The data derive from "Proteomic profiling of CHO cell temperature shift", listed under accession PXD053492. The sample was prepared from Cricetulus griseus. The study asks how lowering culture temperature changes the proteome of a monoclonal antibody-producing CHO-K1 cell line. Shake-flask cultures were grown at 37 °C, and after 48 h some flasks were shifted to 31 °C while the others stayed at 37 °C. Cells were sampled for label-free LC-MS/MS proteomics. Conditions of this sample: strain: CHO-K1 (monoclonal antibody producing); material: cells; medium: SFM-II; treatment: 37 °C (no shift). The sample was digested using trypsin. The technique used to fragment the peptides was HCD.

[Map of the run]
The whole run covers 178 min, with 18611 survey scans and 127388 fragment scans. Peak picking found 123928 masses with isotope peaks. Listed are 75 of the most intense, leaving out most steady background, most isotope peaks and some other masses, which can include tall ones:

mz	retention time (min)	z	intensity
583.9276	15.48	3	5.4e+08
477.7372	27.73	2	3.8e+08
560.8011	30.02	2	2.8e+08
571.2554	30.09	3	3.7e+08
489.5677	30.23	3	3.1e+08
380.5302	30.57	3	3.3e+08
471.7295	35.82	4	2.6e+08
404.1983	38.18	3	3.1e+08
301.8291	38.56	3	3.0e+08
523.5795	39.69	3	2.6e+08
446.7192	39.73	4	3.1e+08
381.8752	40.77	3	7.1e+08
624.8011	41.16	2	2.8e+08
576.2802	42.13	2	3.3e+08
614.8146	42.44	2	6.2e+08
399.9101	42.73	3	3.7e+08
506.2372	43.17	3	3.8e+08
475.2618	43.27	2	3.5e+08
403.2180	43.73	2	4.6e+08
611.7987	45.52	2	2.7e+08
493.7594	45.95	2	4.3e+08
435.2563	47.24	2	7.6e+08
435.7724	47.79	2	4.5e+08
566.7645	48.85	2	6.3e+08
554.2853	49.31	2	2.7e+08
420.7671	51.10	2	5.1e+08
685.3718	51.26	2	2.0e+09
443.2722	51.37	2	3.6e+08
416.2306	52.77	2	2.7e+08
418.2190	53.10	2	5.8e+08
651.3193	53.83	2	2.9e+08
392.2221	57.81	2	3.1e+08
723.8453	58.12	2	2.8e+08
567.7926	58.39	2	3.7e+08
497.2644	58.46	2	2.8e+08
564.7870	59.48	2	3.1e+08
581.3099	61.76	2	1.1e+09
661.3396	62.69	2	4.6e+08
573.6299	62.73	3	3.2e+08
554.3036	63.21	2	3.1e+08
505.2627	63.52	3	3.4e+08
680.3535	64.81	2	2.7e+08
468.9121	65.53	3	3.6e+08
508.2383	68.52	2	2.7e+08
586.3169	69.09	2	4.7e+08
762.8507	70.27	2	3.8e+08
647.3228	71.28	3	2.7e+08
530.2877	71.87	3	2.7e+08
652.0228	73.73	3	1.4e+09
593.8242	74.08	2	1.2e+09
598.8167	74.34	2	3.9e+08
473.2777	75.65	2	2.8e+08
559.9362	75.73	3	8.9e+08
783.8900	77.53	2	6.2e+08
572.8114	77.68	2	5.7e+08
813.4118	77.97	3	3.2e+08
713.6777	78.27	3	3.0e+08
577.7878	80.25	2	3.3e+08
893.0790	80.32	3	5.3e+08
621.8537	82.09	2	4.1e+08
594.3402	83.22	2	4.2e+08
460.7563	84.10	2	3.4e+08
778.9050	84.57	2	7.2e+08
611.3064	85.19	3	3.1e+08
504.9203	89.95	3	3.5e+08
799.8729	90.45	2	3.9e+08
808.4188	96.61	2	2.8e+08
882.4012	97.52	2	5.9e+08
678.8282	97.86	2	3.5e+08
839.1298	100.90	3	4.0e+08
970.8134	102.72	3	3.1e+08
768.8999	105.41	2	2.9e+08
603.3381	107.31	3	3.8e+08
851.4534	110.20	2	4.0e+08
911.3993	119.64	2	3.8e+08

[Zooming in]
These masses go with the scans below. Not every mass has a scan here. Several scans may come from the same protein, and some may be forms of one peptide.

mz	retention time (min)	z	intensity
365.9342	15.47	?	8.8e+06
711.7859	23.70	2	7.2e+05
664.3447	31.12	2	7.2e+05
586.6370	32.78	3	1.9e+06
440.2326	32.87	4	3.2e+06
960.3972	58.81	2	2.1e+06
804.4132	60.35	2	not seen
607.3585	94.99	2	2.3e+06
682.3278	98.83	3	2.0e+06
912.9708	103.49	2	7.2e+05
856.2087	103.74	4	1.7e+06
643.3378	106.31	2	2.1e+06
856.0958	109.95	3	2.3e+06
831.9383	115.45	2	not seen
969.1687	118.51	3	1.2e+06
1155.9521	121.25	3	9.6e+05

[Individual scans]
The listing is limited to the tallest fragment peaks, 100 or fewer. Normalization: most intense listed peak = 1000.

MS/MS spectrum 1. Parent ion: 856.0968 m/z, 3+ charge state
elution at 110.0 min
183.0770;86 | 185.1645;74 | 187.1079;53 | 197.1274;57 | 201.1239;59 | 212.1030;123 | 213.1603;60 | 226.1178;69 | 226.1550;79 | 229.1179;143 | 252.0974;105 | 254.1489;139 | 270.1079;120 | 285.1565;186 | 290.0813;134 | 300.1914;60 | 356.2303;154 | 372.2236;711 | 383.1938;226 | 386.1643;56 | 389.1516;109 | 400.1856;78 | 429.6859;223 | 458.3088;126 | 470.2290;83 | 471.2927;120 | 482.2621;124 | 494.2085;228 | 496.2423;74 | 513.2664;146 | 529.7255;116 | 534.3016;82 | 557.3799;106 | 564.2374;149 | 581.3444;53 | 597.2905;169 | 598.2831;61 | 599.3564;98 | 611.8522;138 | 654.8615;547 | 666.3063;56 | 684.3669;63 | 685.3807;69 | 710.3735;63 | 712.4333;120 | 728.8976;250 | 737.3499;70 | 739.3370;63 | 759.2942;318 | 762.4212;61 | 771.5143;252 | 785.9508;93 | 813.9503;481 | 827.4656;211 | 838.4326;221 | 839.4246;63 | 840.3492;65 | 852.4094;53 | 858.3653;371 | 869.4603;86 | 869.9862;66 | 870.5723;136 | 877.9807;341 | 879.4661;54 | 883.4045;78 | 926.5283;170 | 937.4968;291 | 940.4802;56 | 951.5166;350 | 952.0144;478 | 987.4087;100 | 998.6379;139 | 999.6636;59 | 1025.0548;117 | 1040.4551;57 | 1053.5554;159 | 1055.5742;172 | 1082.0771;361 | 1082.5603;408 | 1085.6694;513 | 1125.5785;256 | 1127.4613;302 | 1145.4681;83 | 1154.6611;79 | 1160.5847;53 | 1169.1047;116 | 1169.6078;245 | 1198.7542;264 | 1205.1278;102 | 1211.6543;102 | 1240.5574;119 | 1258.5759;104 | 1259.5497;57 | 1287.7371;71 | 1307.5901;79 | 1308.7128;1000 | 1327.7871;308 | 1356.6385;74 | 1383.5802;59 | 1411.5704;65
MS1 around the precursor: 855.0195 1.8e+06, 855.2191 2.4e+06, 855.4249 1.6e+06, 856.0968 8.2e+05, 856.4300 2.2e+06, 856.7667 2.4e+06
Ions assigned:
- y4, 372.2236
- y5 +V, 471.2927
- y6 +Q, 599.3564
- y7 +I, 712.4333
- y8 +D, 827.4656
- y9 +V, 926.5283
- y10 +E, 1055.5742
- y11 +V, 1154.6611
- y12 +G, 1211.6543
- y13 +P, 1308.7128
- y13++, 654.8615
- b2 +C(cam)E, 290.0813
- b3 +V, 389.1516
- b7, 759.2942
- b8 +V, 858.3653
- b9 +E, 987.4087
- b11 +AS, 1145.4681
- b12 +L, 1258.5759
- y2-NH3, 201.1239
- b8-H2O, 840.3492
- b11-H2O, 1127.4613
- b12-H2O, 1240.5574
- PGA internal, 226.1178
- PGV internal, 254.1489
- GPEV internal, 383.1938
- PGVEV internal, 482.2621
- PGVEVD internal, 597.2905
Likeliest peptide: C(cam)EVSGPEVEASLPGVEVDIQVPGAK (firm, 99%)
Source protein: Protein AHNAK2 isoform X2 (Ahnak2, A0A9J7FZR3)
Probable second peptide in the scan: IGNVEISQVTIVGIIR, charge 2, m/z 856.01; its peaks: b3 285.1565, y4 458.3088, b5 513.2664, y5 557.3799, y8 870.5723, y9 998.6379, y10 1085.6694, y11 1198.7542, y12 1327.7871

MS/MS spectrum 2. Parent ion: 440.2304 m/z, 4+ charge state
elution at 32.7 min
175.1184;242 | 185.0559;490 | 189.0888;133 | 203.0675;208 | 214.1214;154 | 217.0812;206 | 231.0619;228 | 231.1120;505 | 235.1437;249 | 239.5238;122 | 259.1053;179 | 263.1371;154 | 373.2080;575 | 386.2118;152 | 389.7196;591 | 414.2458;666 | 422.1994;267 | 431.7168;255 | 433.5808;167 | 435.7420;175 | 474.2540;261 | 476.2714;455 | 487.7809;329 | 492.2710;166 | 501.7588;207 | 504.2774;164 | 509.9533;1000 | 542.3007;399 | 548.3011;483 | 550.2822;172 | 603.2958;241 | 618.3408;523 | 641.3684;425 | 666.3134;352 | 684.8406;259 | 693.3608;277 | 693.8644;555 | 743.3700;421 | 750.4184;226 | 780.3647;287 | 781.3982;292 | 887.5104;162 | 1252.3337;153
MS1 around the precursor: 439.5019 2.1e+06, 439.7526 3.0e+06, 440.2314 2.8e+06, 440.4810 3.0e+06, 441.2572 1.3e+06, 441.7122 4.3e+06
Ions assigned:
- y1 +R, 175.1184
- y4 +PAA, 414.2458
- y5 +Q, 542.3007
- y6 +V, 641.3684
- y7++ +H, 389.7196
- y9++ +PV, 487.7809
- y12+++ +RPA, 433.5808
- y13+++ +Q, 476.2714
- y14+++ +T, 509.9533
- y15+++ +D, 548.3011
- b2 +DD, 231.0619
- a2, 203.0675
- TQR internal, 386.2118
Likeliest peptide: DDTQRPAPVHVQPAAR (firm, 99%)
Source protein: Protein AHNAK2 isoform X2 (Ahnak2, A0A9J7FZR3)

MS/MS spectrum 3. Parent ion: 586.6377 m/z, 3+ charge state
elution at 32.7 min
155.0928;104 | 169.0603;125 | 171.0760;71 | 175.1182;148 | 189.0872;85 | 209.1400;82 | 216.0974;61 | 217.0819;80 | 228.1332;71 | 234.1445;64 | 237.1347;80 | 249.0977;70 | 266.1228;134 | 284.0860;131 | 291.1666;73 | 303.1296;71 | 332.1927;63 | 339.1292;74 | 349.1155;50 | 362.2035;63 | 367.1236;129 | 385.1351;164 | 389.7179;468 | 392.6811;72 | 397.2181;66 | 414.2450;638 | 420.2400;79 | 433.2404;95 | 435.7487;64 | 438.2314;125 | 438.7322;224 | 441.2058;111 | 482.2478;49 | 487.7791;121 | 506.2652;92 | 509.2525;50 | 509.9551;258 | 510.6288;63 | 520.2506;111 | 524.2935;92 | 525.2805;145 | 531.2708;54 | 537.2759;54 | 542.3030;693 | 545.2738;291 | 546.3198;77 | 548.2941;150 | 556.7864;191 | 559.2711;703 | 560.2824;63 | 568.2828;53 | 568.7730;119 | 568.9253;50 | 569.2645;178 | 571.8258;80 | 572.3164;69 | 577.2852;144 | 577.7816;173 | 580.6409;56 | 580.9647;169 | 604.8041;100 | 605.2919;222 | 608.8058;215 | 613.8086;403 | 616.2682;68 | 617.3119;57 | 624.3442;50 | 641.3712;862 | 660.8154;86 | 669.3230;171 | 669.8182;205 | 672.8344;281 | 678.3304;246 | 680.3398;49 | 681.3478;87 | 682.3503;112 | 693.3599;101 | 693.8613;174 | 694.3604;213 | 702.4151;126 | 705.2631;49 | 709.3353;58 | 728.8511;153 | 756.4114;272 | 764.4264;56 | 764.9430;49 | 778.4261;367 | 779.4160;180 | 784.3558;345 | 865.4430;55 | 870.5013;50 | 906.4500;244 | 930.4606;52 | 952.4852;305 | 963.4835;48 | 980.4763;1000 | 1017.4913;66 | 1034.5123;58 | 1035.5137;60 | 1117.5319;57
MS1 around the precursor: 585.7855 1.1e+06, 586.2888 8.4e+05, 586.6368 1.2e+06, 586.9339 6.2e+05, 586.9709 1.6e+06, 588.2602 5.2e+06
Same neutral mass as scan 2, in a different charge state and at about the same time. Recurring here: that scan's y1, y4, y5, y6, y7++, y9++, y14+++ and y15+++.
Ions assigned:
- y1 +R, 175.1182
- y4 +PAA, 414.2450
- y5 +Q, 542.3030
- y6 +V, 641.3712
- y7 +H, 778.4261
- y7++, 389.7179
- y9++ +PV, 487.7791
- y11++ +PA, 571.8258
- y14++ +TQR, 764.4264
- y14+++, 509.9551
- y15+++ +D, 548.2941
- b5, 616.2682
- b7 +PA, 784.3558
- b7++, 392.6811
- b8++ +P, 441.2058
- b9 +V, 980.4763
- b10 +H, 1117.5319
- b10++, 559.2711
- b11++ +V, 608.8058
- b12++ +Q, 672.8344
- y4-NH3, 397.2181
- y5-NH3, 525.2805
- y6-NH3, 624.3442
- a9, 952.4852
- precursor-NH3+++, 580.9647
- DT-CO internal, 189.0872
- VH-CO internal, 209.1400
- DT internal, 217.0819
- VQ internal, 228.1332
- VH internal, 237.1347
Likeliest peptide: DDTQRPAPVHVQPAAR (firm, 99%)
Source protein: Protein AHNAK2 isoform X2 (Ahnak2, A0A9J7FZR3)

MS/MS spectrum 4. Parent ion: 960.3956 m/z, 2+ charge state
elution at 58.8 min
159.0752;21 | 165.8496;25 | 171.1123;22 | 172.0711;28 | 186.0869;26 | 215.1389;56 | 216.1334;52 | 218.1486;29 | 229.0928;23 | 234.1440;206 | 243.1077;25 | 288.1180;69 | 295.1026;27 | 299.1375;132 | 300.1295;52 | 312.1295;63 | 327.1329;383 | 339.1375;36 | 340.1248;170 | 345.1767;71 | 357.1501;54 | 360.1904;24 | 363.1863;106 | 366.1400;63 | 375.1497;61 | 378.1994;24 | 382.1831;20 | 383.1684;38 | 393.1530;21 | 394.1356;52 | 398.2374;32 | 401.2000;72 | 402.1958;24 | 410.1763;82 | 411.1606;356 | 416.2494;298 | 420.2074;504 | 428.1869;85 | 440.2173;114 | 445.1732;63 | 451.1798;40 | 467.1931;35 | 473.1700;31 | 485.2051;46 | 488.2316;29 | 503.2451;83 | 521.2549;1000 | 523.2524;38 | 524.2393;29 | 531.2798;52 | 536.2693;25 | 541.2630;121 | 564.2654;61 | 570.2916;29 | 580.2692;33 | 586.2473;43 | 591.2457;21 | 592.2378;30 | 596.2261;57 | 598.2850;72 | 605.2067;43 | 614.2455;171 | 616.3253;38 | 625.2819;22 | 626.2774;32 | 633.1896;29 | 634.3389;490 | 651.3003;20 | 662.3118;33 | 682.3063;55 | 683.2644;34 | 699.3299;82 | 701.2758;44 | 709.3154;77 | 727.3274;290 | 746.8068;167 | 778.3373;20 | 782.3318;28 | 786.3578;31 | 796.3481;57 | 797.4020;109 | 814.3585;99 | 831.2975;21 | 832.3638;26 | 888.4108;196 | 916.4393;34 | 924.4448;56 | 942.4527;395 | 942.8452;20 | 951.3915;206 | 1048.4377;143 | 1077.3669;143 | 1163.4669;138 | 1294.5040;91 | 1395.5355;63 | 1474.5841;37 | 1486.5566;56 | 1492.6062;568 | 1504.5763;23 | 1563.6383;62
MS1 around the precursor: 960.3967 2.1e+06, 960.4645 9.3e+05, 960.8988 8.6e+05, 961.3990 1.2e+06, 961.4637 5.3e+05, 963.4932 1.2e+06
Ions assigned:
- y2 +AK, 218.1486
- y4 +PT, 416.2494
- y5 +D, 531.2798
- y6 +M, 662.3118
- y8 +PE, 888.4108
- y9 +C(cam), 1048.4377
- y10 +D, 1163.4669
- y11 +M, 1294.5040
- y13 +PT, 1492.6062
- y13++, 746.8068
- y14 +A, 1563.6383
- y14++, 782.3318
- b2 +QG, 186.0869
- b3 +G, 243.1077
- b4 +N, 357.1501
- b5 +A, 428.1869
- y4-H2O, 398.2374
- y13-H2O, 1474.5841
- b4-H2O, 339.1375
- b4-NH3, 340.1248
- b5-H2O, 410.1763
- b5-NH3, 411.1606
- precursor-H2O++, 951.3915
- GGN internal, 229.0928
- GGNA internal, 300.1295
- PTMD internal, 445.1732
- PEMD internal, 473.1700
- PTMDC(cam) internal, 605.2067
Likeliest peptide: QGGNAPTMDC(cam)PEMDPTAK (firm, 99%)
Source protein: Protein AHNAK2 isoform X2 (Ahnak2, A0A9J7FZR3)

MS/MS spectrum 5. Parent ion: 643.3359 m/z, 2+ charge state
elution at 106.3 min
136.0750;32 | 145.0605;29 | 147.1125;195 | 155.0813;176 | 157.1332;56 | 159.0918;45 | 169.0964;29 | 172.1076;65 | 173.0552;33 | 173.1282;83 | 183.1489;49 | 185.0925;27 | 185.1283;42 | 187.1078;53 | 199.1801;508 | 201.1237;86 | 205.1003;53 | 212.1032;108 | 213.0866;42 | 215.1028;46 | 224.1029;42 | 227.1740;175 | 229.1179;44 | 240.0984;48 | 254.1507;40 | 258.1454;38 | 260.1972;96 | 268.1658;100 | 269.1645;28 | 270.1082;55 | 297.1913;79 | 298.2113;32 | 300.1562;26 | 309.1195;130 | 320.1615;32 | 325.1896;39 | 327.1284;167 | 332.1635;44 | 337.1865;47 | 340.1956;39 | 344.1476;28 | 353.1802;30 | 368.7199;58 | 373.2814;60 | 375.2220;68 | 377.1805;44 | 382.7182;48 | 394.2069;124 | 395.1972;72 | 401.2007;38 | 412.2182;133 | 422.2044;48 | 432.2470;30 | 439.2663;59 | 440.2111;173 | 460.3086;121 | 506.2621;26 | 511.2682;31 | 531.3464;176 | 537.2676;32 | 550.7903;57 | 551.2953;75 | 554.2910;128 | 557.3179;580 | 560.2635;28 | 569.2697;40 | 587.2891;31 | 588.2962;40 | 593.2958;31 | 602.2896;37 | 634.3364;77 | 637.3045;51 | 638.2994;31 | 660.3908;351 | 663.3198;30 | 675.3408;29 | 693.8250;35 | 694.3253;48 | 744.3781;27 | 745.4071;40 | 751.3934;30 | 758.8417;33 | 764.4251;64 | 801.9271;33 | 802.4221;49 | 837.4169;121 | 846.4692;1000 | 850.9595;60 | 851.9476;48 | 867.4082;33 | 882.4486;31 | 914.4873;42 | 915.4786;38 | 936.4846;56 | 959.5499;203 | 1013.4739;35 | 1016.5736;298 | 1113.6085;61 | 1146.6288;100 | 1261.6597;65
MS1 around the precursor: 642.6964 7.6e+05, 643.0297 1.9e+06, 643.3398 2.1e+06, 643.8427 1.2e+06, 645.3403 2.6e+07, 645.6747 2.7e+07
Ions assigned:
- y1 +K, 147.1125
- y2 +L, 260.1972
- y3 +L, 373.2814
- y4 +S, 460.3086
- y5 +A, 531.3464
- y6 +E, 660.3908
- y7 +W, 846.4692
- y8 +L, 959.5499
- y9 +G, 1016.5736
- y10++ +P, 557.3179
- b2 +DG, 173.0552
- b3 +P, 270.1082
- b4 +G, 327.1284
- b5 +L, 440.2111
- b4-H2O, 309.1195
- b5-H2O, 422.2044
- a2, 145.0605
- a5, 412.2182
- precursor-H2O++, 634.3364
- GP internal, 155.0813
- SL-CO internal, 173.1282
- SL internal, 201.1237
- GPG internal, 212.1032
- PGL internal, 268.1658
- EASL internal, 401.2007
- immonium W, 159.0918
Likeliest peptide: DGPGLWEASLLK (good, 90%)
Source protein: Protein AHNAK2 isoform X2 (Ahnak2, A0A9J7FZR3)
Probable second peptide in the scan: ILPNKVDPLVSLMMVEK, charge 3, m/z 642.70; its peaks: b2 227.1740, y3 375.2220, y4 506.2621, y5 637.3045, y7 837.4169, y8 936.4846, y10 1146.6288

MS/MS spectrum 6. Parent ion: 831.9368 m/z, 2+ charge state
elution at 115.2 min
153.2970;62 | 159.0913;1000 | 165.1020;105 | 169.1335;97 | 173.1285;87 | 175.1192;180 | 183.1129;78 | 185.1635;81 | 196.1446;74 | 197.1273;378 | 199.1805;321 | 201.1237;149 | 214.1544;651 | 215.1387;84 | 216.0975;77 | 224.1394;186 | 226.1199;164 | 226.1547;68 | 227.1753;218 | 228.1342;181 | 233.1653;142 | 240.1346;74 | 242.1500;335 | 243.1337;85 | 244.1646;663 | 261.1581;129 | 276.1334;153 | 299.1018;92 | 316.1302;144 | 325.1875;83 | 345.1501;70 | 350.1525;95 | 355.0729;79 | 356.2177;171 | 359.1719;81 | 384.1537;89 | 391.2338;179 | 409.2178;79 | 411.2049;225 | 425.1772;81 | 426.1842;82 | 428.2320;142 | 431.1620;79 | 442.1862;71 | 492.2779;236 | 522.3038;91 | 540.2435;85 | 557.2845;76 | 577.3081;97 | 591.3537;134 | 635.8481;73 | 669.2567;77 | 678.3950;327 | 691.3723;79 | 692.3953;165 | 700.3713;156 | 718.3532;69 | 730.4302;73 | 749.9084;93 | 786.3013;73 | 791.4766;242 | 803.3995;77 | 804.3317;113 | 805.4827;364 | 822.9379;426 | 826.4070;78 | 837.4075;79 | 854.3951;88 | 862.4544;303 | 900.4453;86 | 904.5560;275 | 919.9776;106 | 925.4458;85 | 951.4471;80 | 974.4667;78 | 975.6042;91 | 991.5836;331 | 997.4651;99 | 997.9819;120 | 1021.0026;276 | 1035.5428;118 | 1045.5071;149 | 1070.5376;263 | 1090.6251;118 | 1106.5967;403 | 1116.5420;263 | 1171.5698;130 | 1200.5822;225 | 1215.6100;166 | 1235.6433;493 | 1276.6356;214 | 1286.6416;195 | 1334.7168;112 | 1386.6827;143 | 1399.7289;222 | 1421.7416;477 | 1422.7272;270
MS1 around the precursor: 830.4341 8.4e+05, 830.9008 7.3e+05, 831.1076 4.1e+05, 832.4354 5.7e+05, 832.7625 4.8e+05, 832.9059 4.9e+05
Ions assigned:
- y2 +PK, 244.1646
- y3 +F, 391.2338
- y4 +T, 492.2779
- y5 +V, 591.3537
- y6 +T, 692.3953
- y7 +L, 805.4827
- y8 +V, 904.5560
- y9 +S, 991.5836
- y10 +D, 1106.5967
- y11 +E, 1235.6433
- y12 +W, 1421.7416
- b2 +QL, 242.1500
- b3 +W, 428.2320
- y2-H2O, 226.1547
- b2-H2O, 224.1394
- b3-NH3, 411.2049
- b4-NH3, 540.2435
- a2, 214.1544
- precursor-H2O++, 822.9379
- immonium W, 159.0913
Likeliest peptide: QLWEDSVLTVTFPK (firm, 99%)
Source protein: Protein AHNAK2 isoform X2 (Ahnak2, A0A9J7FZR3)
Probable second peptide in the scan: LLEVSDDPQVLAVAAHDVGEYVR, charge 3, m/z 832.43; its peaks: y1 175.1192, b2 227.1753, b3 356.2177, y7 837.4075, y8 974.4667, y9 1045.5071, y10 1116.5420, y11 1215.6100, y12 1286.6416, y13 1399.7289

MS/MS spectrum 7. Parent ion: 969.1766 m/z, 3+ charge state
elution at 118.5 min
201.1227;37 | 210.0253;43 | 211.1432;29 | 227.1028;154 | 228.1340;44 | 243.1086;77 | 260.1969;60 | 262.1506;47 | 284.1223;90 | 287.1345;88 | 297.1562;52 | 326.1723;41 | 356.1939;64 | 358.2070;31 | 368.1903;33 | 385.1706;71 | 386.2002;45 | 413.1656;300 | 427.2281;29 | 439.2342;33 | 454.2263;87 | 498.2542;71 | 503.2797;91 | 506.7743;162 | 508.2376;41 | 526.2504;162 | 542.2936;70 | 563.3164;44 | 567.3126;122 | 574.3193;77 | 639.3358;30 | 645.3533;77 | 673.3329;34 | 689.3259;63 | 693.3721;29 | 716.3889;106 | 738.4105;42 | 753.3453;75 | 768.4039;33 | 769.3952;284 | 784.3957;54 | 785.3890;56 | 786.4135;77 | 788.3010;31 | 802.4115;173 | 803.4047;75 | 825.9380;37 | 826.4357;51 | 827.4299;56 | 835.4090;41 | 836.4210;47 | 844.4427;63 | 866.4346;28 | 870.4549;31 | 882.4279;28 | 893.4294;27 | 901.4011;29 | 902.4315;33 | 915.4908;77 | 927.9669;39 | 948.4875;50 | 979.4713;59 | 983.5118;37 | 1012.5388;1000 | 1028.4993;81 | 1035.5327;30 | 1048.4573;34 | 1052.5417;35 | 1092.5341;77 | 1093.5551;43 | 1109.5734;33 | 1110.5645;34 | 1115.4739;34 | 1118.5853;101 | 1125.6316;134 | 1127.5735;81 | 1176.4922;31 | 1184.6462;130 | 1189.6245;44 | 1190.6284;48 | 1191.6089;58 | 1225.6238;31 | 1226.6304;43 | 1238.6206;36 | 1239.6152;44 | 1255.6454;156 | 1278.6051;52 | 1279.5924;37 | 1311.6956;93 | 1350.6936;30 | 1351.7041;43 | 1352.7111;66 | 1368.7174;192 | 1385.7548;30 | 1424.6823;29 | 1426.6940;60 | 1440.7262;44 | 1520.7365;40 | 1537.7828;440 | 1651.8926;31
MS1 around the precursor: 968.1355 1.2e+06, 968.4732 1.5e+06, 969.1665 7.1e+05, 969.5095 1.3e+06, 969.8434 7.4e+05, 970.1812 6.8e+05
Ions assigned:
- y2 +LK, 260.1969
- y5 +GAD, 503.2797
- y6 +A, 574.3193
- y7 +A, 645.3533
- y8 +A, 716.3889
- y9 +Q, 844.4427
- y10 +A, 915.4908
- y11 +P, 1012.5388
- y11++, 506.7743
- y12 +L, 1125.6316
- y12++, 563.3164
- y14 +GE, 1311.6956
- y15 +E, 1440.7262
- y16 +P, 1537.7828
- y16++, 769.3952
- y17++ +L, 825.9380
- y21++, 1052.5417
- b3 +TGQ, 287.1345
- b4 +V, 386.2002
- b6 +GV, 542.2936
- b7 +M(ox), 689.3259
- b8 +L, 802.4115
- b10 +PE, 1028.4993
- b11 +V, 1127.5735
- b12 +Q, 1255.6454
- b13 +L, 1368.7174
- y9-H2O, 826.4357
- y9-NH3, 827.4299
- y11-NH3++, 498.2542
- y16-NH3, 1520.7365
- b4-H2O, 368.1903
- b8-CH4SO, 738.4105
- b8-H2O, 784.3957
- b8-NH3, 785.3890
- b9-NH3, 882.4279
- b11-H2O, 1109.5734
- b11-NH3, 1110.5645
- b12-NH3, 1238.6206
- b13-H2O, 1350.6936
- b13-NH3, 1351.7041
- a4, 358.2070
- LP internal, 211.1432
- PE internal, 227.1028
- QV internal, 228.1340
- PEG internal, 284.1223
- PAQ internal, 297.1562
- PEV internal, 326.1723
- PEGE internal, 413.1656
- PEVQ internal, 454.2263
- PEGEL internal, 526.2504
- PEVQL internal, 567.3126
- b12-NH3 isotope, 1239.6152
- b13-NH3 isotope, 1352.7111
Likeliest peptide: TGQVGVM(ox)LPEVQLPEGELPAQAAAGADLK (good, 90%)
Source protein: Protein AHNAK2 isoform X2 (Ahnak2, A0A9J7FZR3)
Probable second peptide in the scan: NQLASWSDPTEETGPVAGILDTETLEK, charge 3, m/z 967.80; its peaks: b2 243.1086, b3 356.1939, b4 427.2281, y8 948.4875, y10 1118.5853, y11 1189.6245, y13 1385.7548

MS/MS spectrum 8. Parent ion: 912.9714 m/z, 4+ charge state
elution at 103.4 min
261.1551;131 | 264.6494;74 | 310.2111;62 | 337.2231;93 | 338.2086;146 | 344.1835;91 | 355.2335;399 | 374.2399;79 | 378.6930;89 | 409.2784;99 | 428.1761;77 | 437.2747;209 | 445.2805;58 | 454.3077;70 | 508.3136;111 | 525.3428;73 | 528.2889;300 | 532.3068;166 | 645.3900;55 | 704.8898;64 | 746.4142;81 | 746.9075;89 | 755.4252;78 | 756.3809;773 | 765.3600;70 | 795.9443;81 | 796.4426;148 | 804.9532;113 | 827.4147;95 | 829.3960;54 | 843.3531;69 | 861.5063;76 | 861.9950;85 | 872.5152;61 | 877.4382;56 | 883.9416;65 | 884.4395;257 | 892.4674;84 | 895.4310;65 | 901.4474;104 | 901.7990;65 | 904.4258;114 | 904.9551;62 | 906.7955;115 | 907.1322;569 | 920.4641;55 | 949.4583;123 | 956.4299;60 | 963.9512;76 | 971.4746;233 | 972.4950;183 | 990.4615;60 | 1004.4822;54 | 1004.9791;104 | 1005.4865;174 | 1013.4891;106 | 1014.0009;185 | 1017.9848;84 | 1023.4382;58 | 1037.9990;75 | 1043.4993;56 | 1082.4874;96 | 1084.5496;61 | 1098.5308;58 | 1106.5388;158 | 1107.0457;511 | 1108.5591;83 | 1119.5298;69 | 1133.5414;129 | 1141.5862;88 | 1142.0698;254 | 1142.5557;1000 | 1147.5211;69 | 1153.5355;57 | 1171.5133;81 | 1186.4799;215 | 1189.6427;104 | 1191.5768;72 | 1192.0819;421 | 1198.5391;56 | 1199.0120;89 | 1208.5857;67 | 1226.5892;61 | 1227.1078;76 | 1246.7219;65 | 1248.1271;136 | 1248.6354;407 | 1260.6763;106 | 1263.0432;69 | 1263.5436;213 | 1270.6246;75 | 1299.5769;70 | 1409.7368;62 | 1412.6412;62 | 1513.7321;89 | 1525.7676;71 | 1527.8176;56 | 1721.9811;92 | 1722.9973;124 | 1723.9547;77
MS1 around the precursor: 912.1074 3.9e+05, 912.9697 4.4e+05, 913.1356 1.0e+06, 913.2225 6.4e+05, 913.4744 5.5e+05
Ions assigned:
- y6, 528.2889
- y6++, 264.6494
- y8 +PM, 756.3809
- y8++, 378.6930
- y9 +A, 827.4147
- y10 +G, 884.4395
- y11 +S, 971.4746
- y12 +L, 1084.5496
- y13 +G, 1141.5862
- y14 +E, 1270.6246
- y20++, 963.9512
- b13++, 704.8898
- b14++ +T, 755.4252
- b15++ +V, 804.9532
- b16 +I, 1721.9811
- b16++, 861.5063
- b22++, 1189.6427
- b14-H2O++, 746.4142
- b14-NH3++, 746.9075
- b15-H2O++, 795.9443
- b15-NH3++, 796.4426
- VIP internal, 310.2111
- PDSQ internal, 428.1761
- b16 isotope, 1722.9973
Likeliest peptide: VKIPEPPVQASVYTVIPDSQTQEGLSGAPMPGAAGR via the M+1 peak (good, 90%)
Source protein: Protein AHNAK2 isoform X2 (Ahnak2, A0A9J7FZR3)

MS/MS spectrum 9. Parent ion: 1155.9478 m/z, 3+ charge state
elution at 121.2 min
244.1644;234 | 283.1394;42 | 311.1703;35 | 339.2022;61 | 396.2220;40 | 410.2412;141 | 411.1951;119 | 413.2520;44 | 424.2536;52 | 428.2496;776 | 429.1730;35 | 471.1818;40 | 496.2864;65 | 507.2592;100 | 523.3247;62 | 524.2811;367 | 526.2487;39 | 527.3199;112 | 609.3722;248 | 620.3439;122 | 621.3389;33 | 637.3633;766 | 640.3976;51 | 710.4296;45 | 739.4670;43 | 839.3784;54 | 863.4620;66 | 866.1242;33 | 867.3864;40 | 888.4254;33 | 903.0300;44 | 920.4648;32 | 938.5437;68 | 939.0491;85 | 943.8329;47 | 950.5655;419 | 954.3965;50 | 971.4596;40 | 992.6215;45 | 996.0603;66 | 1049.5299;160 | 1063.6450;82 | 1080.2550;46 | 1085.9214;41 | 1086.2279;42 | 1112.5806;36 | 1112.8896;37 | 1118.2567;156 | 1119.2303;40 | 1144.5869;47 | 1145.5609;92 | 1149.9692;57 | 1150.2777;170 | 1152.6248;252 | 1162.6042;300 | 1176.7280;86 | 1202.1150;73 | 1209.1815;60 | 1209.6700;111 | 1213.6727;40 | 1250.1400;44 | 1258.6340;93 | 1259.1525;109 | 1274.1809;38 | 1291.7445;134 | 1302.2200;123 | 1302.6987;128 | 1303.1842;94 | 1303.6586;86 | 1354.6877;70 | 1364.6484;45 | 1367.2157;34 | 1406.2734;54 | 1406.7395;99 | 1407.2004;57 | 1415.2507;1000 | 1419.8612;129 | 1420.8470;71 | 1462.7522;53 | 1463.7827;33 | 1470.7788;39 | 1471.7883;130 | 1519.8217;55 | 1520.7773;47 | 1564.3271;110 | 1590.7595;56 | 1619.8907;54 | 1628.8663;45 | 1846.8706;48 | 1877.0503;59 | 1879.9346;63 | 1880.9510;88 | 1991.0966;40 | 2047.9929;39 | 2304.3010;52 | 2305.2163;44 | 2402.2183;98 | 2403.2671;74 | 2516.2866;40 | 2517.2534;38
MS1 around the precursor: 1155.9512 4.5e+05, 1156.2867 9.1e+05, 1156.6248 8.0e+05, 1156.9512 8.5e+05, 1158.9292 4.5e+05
Ions assigned:
- y2 +PK, 244.1644
- y4 +PS, 428.2496
- y5 +V, 527.3199
- y6 +L, 640.3976
- y7 +V, 739.4670
- y9 +PN, 950.5655
- y10 +L, 1063.6450
- y11 +L, 1176.7280
- y12 +D, 1291.7445
- y13 +K, 1419.8612
- y13++, 710.4296
- y18++, 903.0300
- y19++ +A, 938.5437
- y20 +D, 1991.0966
- y20++, 996.0603
- y23++ +PTD, 1152.6248
- y24++ +L, 1209.1815
- y26++ +GE, 1302.2200
- y28++ +PE, 1415.2507
- y29++ +L, 1471.7883
- y31++ +GQ, 1564.3271
- y33+++ +PQ, 1118.2567
- b3 +LPQ, 339.2022
- b4 +G, 396.2220
- b5 +Q, 524.2811
- b6 +L, 637.3633
- b8 +PE, 863.4620
- b10 +GE, 1049.5299
- b11 +L, 1162.6042
- b15, 1590.7595
- b19, 1846.8706
- b23++, 1145.5609
- b24++ +L, 1202.1150
- b25 +L, 2516.2866
- b25++, 1258.6340
- b30++, 1519.8217
- y4-H2O, 410.2412
- y10-H2O++, 523.3247
- y28-NH3++, 1406.7395
- b5-NH3, 507.2592
- b6-NH3, 620.3439
- b11-H2O, 1144.5869
- b25-NH3++, 1250.1400
- a5, 496.2864
- a6, 609.3722
- precursor-H2O+++, 1149.9692
- precursor-NH3+++, 1150.2777
- PQG internal, 283.1394
- PNV internal, 311.1703
- PQGQ internal, 411.1951
- LPNV internal, 424.2536
- PEGEL internal, 526.2487
- PQGQLP internal, 621.3389
- y19++ isotope, 939.0491
Likeliest peptide: LPQGQLPEGELPTDDAGGASIKDLLPNVLVPSPK (firm, 98%)
Source protein: Protein AHNAK2 isoform X2 (Ahnak2, A0A9J7FZR3)

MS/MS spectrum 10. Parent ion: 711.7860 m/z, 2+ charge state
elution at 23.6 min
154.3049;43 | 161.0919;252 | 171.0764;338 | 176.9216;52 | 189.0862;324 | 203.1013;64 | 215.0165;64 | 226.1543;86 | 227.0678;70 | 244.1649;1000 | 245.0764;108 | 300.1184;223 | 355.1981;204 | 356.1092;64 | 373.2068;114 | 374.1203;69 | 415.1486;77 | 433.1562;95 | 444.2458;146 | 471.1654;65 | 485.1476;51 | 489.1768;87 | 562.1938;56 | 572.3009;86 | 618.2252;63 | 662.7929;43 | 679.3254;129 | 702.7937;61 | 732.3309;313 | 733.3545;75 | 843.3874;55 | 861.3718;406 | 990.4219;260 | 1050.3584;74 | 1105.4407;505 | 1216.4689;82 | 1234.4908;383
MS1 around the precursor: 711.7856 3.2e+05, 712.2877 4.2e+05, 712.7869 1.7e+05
Ions assigned:
- y2 +PK, 244.1649
- y3 +E, 373.2068
- y4 +A, 444.2458
- y5 +Q, 572.3009
- y6 +C(cam), 732.3309
- y7 +E, 861.3718
- y8 +E, 990.4219
- y9 +D, 1105.4407
- y10 +E, 1234.4908
- b2 +ST, 189.0862
- b4 +ED, 433.1562
- b5 +E, 562.1938
- b9, 1050.3584
- y2-H2O, 226.1543
- y3-H2O, 355.1981
- y10-H2O, 1216.4689
- b2-H2O, 171.0764
- b3-H2O, 300.1184
- b4-H2O, 415.1486
- a2, 161.0919
- ED internal, 245.0764
- EDE-H2O internal, 356.1092
- EDE internal, 374.1203
- EC(cam)QA internal, 489.1768
Likeliest peptide: STEDEEC(cam)QAEPK (firm, 99%)
Source protein: Protein AHNAK2 isoform X2 (Ahnak2, A0A9J7FZR3)

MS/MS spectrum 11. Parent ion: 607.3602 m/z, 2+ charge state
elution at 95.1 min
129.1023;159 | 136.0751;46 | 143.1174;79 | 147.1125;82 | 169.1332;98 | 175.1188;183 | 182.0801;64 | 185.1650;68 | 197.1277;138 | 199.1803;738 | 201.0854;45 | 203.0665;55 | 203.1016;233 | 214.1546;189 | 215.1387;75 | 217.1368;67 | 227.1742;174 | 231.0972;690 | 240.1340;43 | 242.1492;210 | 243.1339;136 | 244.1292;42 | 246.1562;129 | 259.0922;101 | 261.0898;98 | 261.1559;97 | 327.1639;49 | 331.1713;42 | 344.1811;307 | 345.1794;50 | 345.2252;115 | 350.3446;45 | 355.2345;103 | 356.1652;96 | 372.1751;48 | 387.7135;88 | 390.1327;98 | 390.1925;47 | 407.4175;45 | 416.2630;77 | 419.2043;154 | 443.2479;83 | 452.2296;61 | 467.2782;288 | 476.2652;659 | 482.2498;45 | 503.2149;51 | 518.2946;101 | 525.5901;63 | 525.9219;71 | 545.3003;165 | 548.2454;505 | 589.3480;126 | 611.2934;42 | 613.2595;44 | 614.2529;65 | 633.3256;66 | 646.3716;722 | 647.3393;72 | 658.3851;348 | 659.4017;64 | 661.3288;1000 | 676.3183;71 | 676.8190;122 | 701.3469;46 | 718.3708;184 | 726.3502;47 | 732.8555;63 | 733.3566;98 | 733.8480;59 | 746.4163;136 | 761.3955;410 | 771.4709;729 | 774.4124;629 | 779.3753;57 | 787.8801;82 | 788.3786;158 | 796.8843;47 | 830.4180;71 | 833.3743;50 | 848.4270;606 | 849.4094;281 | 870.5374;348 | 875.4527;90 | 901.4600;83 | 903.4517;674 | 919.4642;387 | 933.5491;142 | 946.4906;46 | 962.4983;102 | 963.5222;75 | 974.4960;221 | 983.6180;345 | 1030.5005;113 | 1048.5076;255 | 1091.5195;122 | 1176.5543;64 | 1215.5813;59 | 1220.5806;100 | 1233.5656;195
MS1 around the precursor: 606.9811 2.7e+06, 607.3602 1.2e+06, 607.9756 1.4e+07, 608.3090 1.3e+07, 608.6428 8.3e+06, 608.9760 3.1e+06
Ions assigned:
- y1 +R, 175.1188
- y3 +QI, 416.2630
- y4 +E, 545.3003
- y5 +L, 658.3851
- y6 +L, 771.4709
- y7 +V, 870.5374
- y8 +L, 983.6180
- b2 +TE, 231.0972
- b3 +L, 344.1811
- b4 +V, 443.2479
- a2, 203.1016
Likeliest peptide: TELVLLEQIR (firm, 99%)
Source protein: Protein AHNAK2 isoform X2 (Ahnak2, A0A9J7FZR3)
Probable second peptide in the scan: RFDEILEASDGIMVAR, charge 3, m/z 607.97; its peaks: y2 246.1562, y3 345.2252, b3 419.2043, y4 476.2652, b4 548.2454, y5 589.3480, y6 646.3716, b5 661.3288, y7 761.3955, b6 774.4124, y8 848.4270, b7 903.4517, y9 919.4642, b8 974.4960, y10 1048.5076, b10 1176.5543, b11 1233.5656

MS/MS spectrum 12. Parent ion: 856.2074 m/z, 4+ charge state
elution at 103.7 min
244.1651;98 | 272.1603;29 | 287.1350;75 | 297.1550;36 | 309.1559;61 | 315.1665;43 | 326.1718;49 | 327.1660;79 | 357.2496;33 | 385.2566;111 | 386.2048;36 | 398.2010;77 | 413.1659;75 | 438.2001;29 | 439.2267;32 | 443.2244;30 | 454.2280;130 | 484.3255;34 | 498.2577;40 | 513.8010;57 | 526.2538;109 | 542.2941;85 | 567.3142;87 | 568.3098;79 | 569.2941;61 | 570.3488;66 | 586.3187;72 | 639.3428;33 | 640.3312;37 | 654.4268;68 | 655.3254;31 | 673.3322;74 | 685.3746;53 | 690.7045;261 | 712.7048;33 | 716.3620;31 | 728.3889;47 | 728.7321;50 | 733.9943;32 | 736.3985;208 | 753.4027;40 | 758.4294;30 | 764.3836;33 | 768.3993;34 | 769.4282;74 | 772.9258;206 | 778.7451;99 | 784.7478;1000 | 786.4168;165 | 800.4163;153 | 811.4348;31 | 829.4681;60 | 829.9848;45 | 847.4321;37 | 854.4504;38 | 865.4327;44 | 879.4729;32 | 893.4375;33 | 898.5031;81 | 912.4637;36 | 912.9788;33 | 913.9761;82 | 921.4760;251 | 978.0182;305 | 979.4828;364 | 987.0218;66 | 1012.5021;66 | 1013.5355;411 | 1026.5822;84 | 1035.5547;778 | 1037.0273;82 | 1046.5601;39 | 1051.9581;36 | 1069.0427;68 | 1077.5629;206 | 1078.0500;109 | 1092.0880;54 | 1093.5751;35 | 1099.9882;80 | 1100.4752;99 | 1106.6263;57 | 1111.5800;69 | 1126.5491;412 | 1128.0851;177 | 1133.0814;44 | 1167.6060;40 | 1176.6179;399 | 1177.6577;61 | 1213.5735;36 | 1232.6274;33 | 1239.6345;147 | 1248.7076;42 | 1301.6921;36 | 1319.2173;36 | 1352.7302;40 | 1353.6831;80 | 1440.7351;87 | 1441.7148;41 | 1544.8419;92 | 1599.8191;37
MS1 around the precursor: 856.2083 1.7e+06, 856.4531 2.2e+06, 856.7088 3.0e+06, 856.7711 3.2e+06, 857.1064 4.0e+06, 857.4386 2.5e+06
Compared with scan 7, the neutral mass is about 516.29 Da heavier. Shared peaks include scan 7's b3, b4 and b6.
Ions assigned:
- y2 +PK, 244.1651
- y3 +L, 357.2496
- y11, 1106.6263
- y12 +A, 1177.6577
- y13 +A, 1248.7076
- y16 +PAQ, 1544.8419
- y16++, 772.9258
- y17++ +L, 829.4681
- y20++ +EGE, 987.0218
- y21++ +P, 1035.5547
- y21+++, 690.7045
- y22++ +L, 1092.0880
- y22+++, 728.3889
- y26+++, 879.4729
- b3 +TGQ, 287.1350
- b4 +V, 386.2048
- b5 +G, 443.2244
- b6 +V, 542.2941
- b7 +M, 673.3322
- b8 +L, 786.4168
- b10 +PE, 1012.5021
- b11 +V, 1111.5800
- b12 +Q, 1239.6345
- b13 +L, 1352.7302
- y19-NH3++, 913.9761
- y20-H2O++, 978.0182
- b7-H2O, 655.3254
- b8-H2O, 768.3993
- b11-H2O, 1093.5751
- PAQ internal, 297.1550
- PEV internal, 326.1718
- PEGE internal, 413.1659
- PEVQ internal, 454.2280
- PEGEL internal, 526.2538
- PEVQL internal, 567.3142
Likeliest peptide: TGQVGVMLPEVQLPEGELPAQAAAGADLKGHLPK (firm, 99%)
Source protein: Protein AHNAK2 isoform X2 (Ahnak2, A0A9J7FZR3)
Probable second peptide in the scan: SAISNLFGGEPLSYTR, charge 2, m/z 856.43; its peaks: b3 272.1603, y3 439.2267, b6 586.3187, y5 639.3428, y6 736.3985, b9 847.4321, y9 979.4828, y10 1126.5491, y12 1353.6831

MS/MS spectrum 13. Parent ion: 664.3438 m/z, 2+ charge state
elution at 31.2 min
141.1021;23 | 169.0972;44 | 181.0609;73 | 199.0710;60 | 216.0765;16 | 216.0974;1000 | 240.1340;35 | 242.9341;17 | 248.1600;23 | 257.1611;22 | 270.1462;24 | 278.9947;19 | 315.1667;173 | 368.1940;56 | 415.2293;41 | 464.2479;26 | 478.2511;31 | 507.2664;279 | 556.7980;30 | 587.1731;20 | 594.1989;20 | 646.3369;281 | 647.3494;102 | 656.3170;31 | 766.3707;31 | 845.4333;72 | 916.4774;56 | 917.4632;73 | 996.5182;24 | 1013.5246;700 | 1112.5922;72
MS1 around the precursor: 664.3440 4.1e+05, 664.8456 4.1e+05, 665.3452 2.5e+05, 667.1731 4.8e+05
Ions assigned:
- y2 +TK, 248.1600
- y4 +TE, 478.2511
- y6 +PA, 646.3369
- y8 +AQ, 845.4333
- y9 +A, 916.4774
- y10 +P, 1013.5246
- y10++, 507.2664
- y11 +V, 1112.5922
- y11++, 556.7980
- b2 +SQ, 216.0974
- b3 +V, 315.1667
- b2-NH3, 199.0710
- PA-CO internal, 141.1021
- PA internal, 169.0972
- PAA internal, 240.1340
- PAT internal, 270.1462
- PAAQ internal, 368.1940
Likeliest peptide: SQVPAAQPATETK (firm, 99%)
Source protein: Zinc fingers and homeoboxes protein 1 (Zhx1, G3IP36)

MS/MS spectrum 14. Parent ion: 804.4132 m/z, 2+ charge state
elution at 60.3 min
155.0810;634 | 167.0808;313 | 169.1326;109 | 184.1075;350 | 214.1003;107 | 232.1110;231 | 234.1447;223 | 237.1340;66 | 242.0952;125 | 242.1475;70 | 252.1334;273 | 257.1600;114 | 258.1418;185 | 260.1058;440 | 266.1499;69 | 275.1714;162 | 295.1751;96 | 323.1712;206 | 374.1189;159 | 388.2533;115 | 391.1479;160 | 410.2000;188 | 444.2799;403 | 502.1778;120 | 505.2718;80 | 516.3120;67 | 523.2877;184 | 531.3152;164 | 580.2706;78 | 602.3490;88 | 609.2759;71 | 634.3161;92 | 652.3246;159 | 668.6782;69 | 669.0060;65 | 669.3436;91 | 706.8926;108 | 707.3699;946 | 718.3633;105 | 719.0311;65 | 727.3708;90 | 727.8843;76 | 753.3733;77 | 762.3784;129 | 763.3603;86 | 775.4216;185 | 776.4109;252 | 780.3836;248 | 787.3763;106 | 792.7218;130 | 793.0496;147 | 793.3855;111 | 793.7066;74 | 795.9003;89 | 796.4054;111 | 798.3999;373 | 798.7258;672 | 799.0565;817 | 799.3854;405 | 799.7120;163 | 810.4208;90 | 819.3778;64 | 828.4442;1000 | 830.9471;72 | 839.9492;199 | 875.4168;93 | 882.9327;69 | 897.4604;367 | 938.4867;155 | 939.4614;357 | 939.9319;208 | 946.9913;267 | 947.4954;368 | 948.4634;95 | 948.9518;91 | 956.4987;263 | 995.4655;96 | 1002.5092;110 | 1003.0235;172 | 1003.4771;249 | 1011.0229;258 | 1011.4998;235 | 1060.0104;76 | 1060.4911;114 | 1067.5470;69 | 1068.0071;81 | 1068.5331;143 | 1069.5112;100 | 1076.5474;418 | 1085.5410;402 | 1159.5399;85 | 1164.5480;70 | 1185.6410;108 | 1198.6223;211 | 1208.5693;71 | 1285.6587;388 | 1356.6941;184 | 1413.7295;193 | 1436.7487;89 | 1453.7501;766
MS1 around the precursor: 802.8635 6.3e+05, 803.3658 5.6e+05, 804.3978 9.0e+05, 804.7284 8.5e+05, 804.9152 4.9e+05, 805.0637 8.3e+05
Ions assigned:
- y2 +SK, 234.1447
- y4 +PI, 444.2799
- y5 +S, 531.3152
- y6 +A, 602.3490
- y8 +PE, 828.4442
- y9 +Q, 956.4987
- y10 +E, 1085.5410
- y11 +L, 1198.6223
- y12 +S, 1285.6587
- y13 +A, 1356.6941
- y14 +P, 1453.7501
- y14++, 727.3708
- b2 +GP, 155.0810
- b3 +P, 252.1334
- b4 +A, 323.1712
- b5 +S, 410.2000
- b6 +L, 523.2877
- b7 +E, 652.3246
- b8 +Q, 780.3836
- b12, 1164.5480
- y8-H2O, 810.4208
- y9-H2O, 938.4867
- y9-NH3, 939.4614
- y10-H2O, 1067.5470
- y14-H2O++, 718.3633
- b6-H2O, 505.2718
- b7-H2O, 634.3161
- b8-H2O, 762.3784
- b8-NH3, 763.3603
- b11-NH3, 1060.4911
- a4, 295.1751
- precursor-NH3++, 795.9003
- PPA internal, 266.1499
- precursor-NH3++ isotope, 796.4054
Likeliest peptide: GPPASLEQPEASPISK (firm, 99%)
Source protein: Protein AHNAK2 isoform X2 (Ahnak2, A0A9J7FZR3)
Probable second peptide in the scan: QMMQVDEHARPQTTLEQLQK, charge 3, m/z 804.40; its peaks: b2 260.1058, y2 275.1714, y3 388.2533, b3 391.1479, y4 516.3120, y10 1185.6410

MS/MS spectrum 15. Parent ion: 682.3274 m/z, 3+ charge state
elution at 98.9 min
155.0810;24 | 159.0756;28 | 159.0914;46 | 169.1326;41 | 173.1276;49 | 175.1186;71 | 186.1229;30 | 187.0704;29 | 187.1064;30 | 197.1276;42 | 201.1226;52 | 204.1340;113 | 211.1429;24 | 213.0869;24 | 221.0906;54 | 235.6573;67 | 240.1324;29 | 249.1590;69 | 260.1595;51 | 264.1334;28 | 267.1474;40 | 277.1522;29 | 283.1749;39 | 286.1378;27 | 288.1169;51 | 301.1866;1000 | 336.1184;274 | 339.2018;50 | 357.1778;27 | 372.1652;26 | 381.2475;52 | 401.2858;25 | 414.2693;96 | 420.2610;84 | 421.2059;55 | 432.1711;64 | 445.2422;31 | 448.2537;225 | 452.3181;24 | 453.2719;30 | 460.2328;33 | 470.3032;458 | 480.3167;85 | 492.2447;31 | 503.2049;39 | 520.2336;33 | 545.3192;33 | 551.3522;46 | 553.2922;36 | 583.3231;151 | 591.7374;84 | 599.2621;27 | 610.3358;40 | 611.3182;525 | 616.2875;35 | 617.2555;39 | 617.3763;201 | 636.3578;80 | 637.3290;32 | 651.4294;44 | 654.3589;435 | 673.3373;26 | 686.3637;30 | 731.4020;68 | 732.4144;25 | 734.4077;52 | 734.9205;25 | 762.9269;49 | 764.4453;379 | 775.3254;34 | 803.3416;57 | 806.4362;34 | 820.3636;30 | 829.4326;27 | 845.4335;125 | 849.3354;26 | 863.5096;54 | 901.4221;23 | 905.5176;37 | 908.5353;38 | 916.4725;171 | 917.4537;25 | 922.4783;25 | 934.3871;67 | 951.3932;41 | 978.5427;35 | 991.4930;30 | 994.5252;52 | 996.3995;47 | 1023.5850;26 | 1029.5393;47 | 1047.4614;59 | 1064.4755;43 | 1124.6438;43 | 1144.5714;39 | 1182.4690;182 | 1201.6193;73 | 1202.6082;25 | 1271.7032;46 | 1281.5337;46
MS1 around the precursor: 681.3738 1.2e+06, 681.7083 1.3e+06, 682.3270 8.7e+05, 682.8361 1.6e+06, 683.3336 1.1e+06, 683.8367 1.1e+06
Ions assigned:
- y1 +R, 175.1186
- y4 +PVV, 470.3032
- y4++, 235.6573
- y5 +F, 617.3763
- y6 +F, 764.4453
- y7 +V, 863.5096
- y8 +D, 978.5427
- b9, 996.3995
- b11 +AD, 1182.4690
- b11++, 591.7374
- b12 +V, 1281.5337
- ADV internal, 286.1378
- SEA internal, 288.1169
- SFH internal, 372.1652
Likeliest peptide: FSFHSSSSEADVFFPVVR (good, 90%)
Source protein: Protein AHNAK2 isoform X2 (Ahnak2, A0A9J7FZR3)
Probable second peptide in the scan: YGDLANWMIPGK, charge 2, m/z 682.83; its peaks: y2 204.1340, b2 221.0906, y3 301.1866, b3 336.1184, y4 414.2693, b7 820.3636, y7 845.4335, y8 916.4725

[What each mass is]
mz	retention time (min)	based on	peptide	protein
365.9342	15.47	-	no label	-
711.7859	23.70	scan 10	STEDEEC(cam)QAEPK	Ahnak2
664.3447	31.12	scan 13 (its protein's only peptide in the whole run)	SQVPAAQPATETK	Zhx1 (rests on one peptide)
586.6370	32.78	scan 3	DDTQRPAPVHVQPAAR	Ahnak2
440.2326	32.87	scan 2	DDTQRPAPVHVQPAAR	Ahnak2
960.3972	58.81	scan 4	QGGNAPTMDC(cam)PEMDPTAK	Ahnak2
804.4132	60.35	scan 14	GPPASLEQPEASPISK	Ahnak2
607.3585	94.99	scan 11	TELVLLEQIR	Ahnak2
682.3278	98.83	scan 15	FSFHSSSSEADVFFPVVR	Ahnak2
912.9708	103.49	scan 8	VKIPEPPVQASVYTVIPDSQTQEGLSGAPMPGAAGR via the M+1 peak	Ahnak2
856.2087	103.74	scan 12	TGQVGVMLPEVQLPEGELPAQAAAGADLKGHLPK	Ahnak2
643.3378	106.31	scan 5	DGPGLWEASLLK	Ahnak2
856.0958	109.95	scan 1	C(cam)EVSGPEVEASLPGVEVDIQVPGAK	Ahnak2
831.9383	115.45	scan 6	QLWEDSVLTVTFPK	Ahnak2
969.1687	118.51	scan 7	TGQVGVM(ox)LPEVQLPEGELPAQAAAGADLK	Ahnak2
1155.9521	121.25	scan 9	LPQGQLPEGELPTDDAGGASIKDLLPNVLVPSPK	Ahnak2

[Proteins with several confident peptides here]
- Scans 1, 2, 3, 4, 5, 6, 7, 8, 9, 10, 11, 12, 14 and 15: 13 peptides of Protein AHNAK2 isoform X2 (Ahnak2, A0A9J7FZR3). These scans cover residues 1254-1278, 1699-1732, 5220-5253, 5598-5615, 5816-5829, 5835-5852, 5868-5879, 5887-5902, 5963-5998, 6099-6114, 6146-6157 and 6201-6210 of its 6223 residues.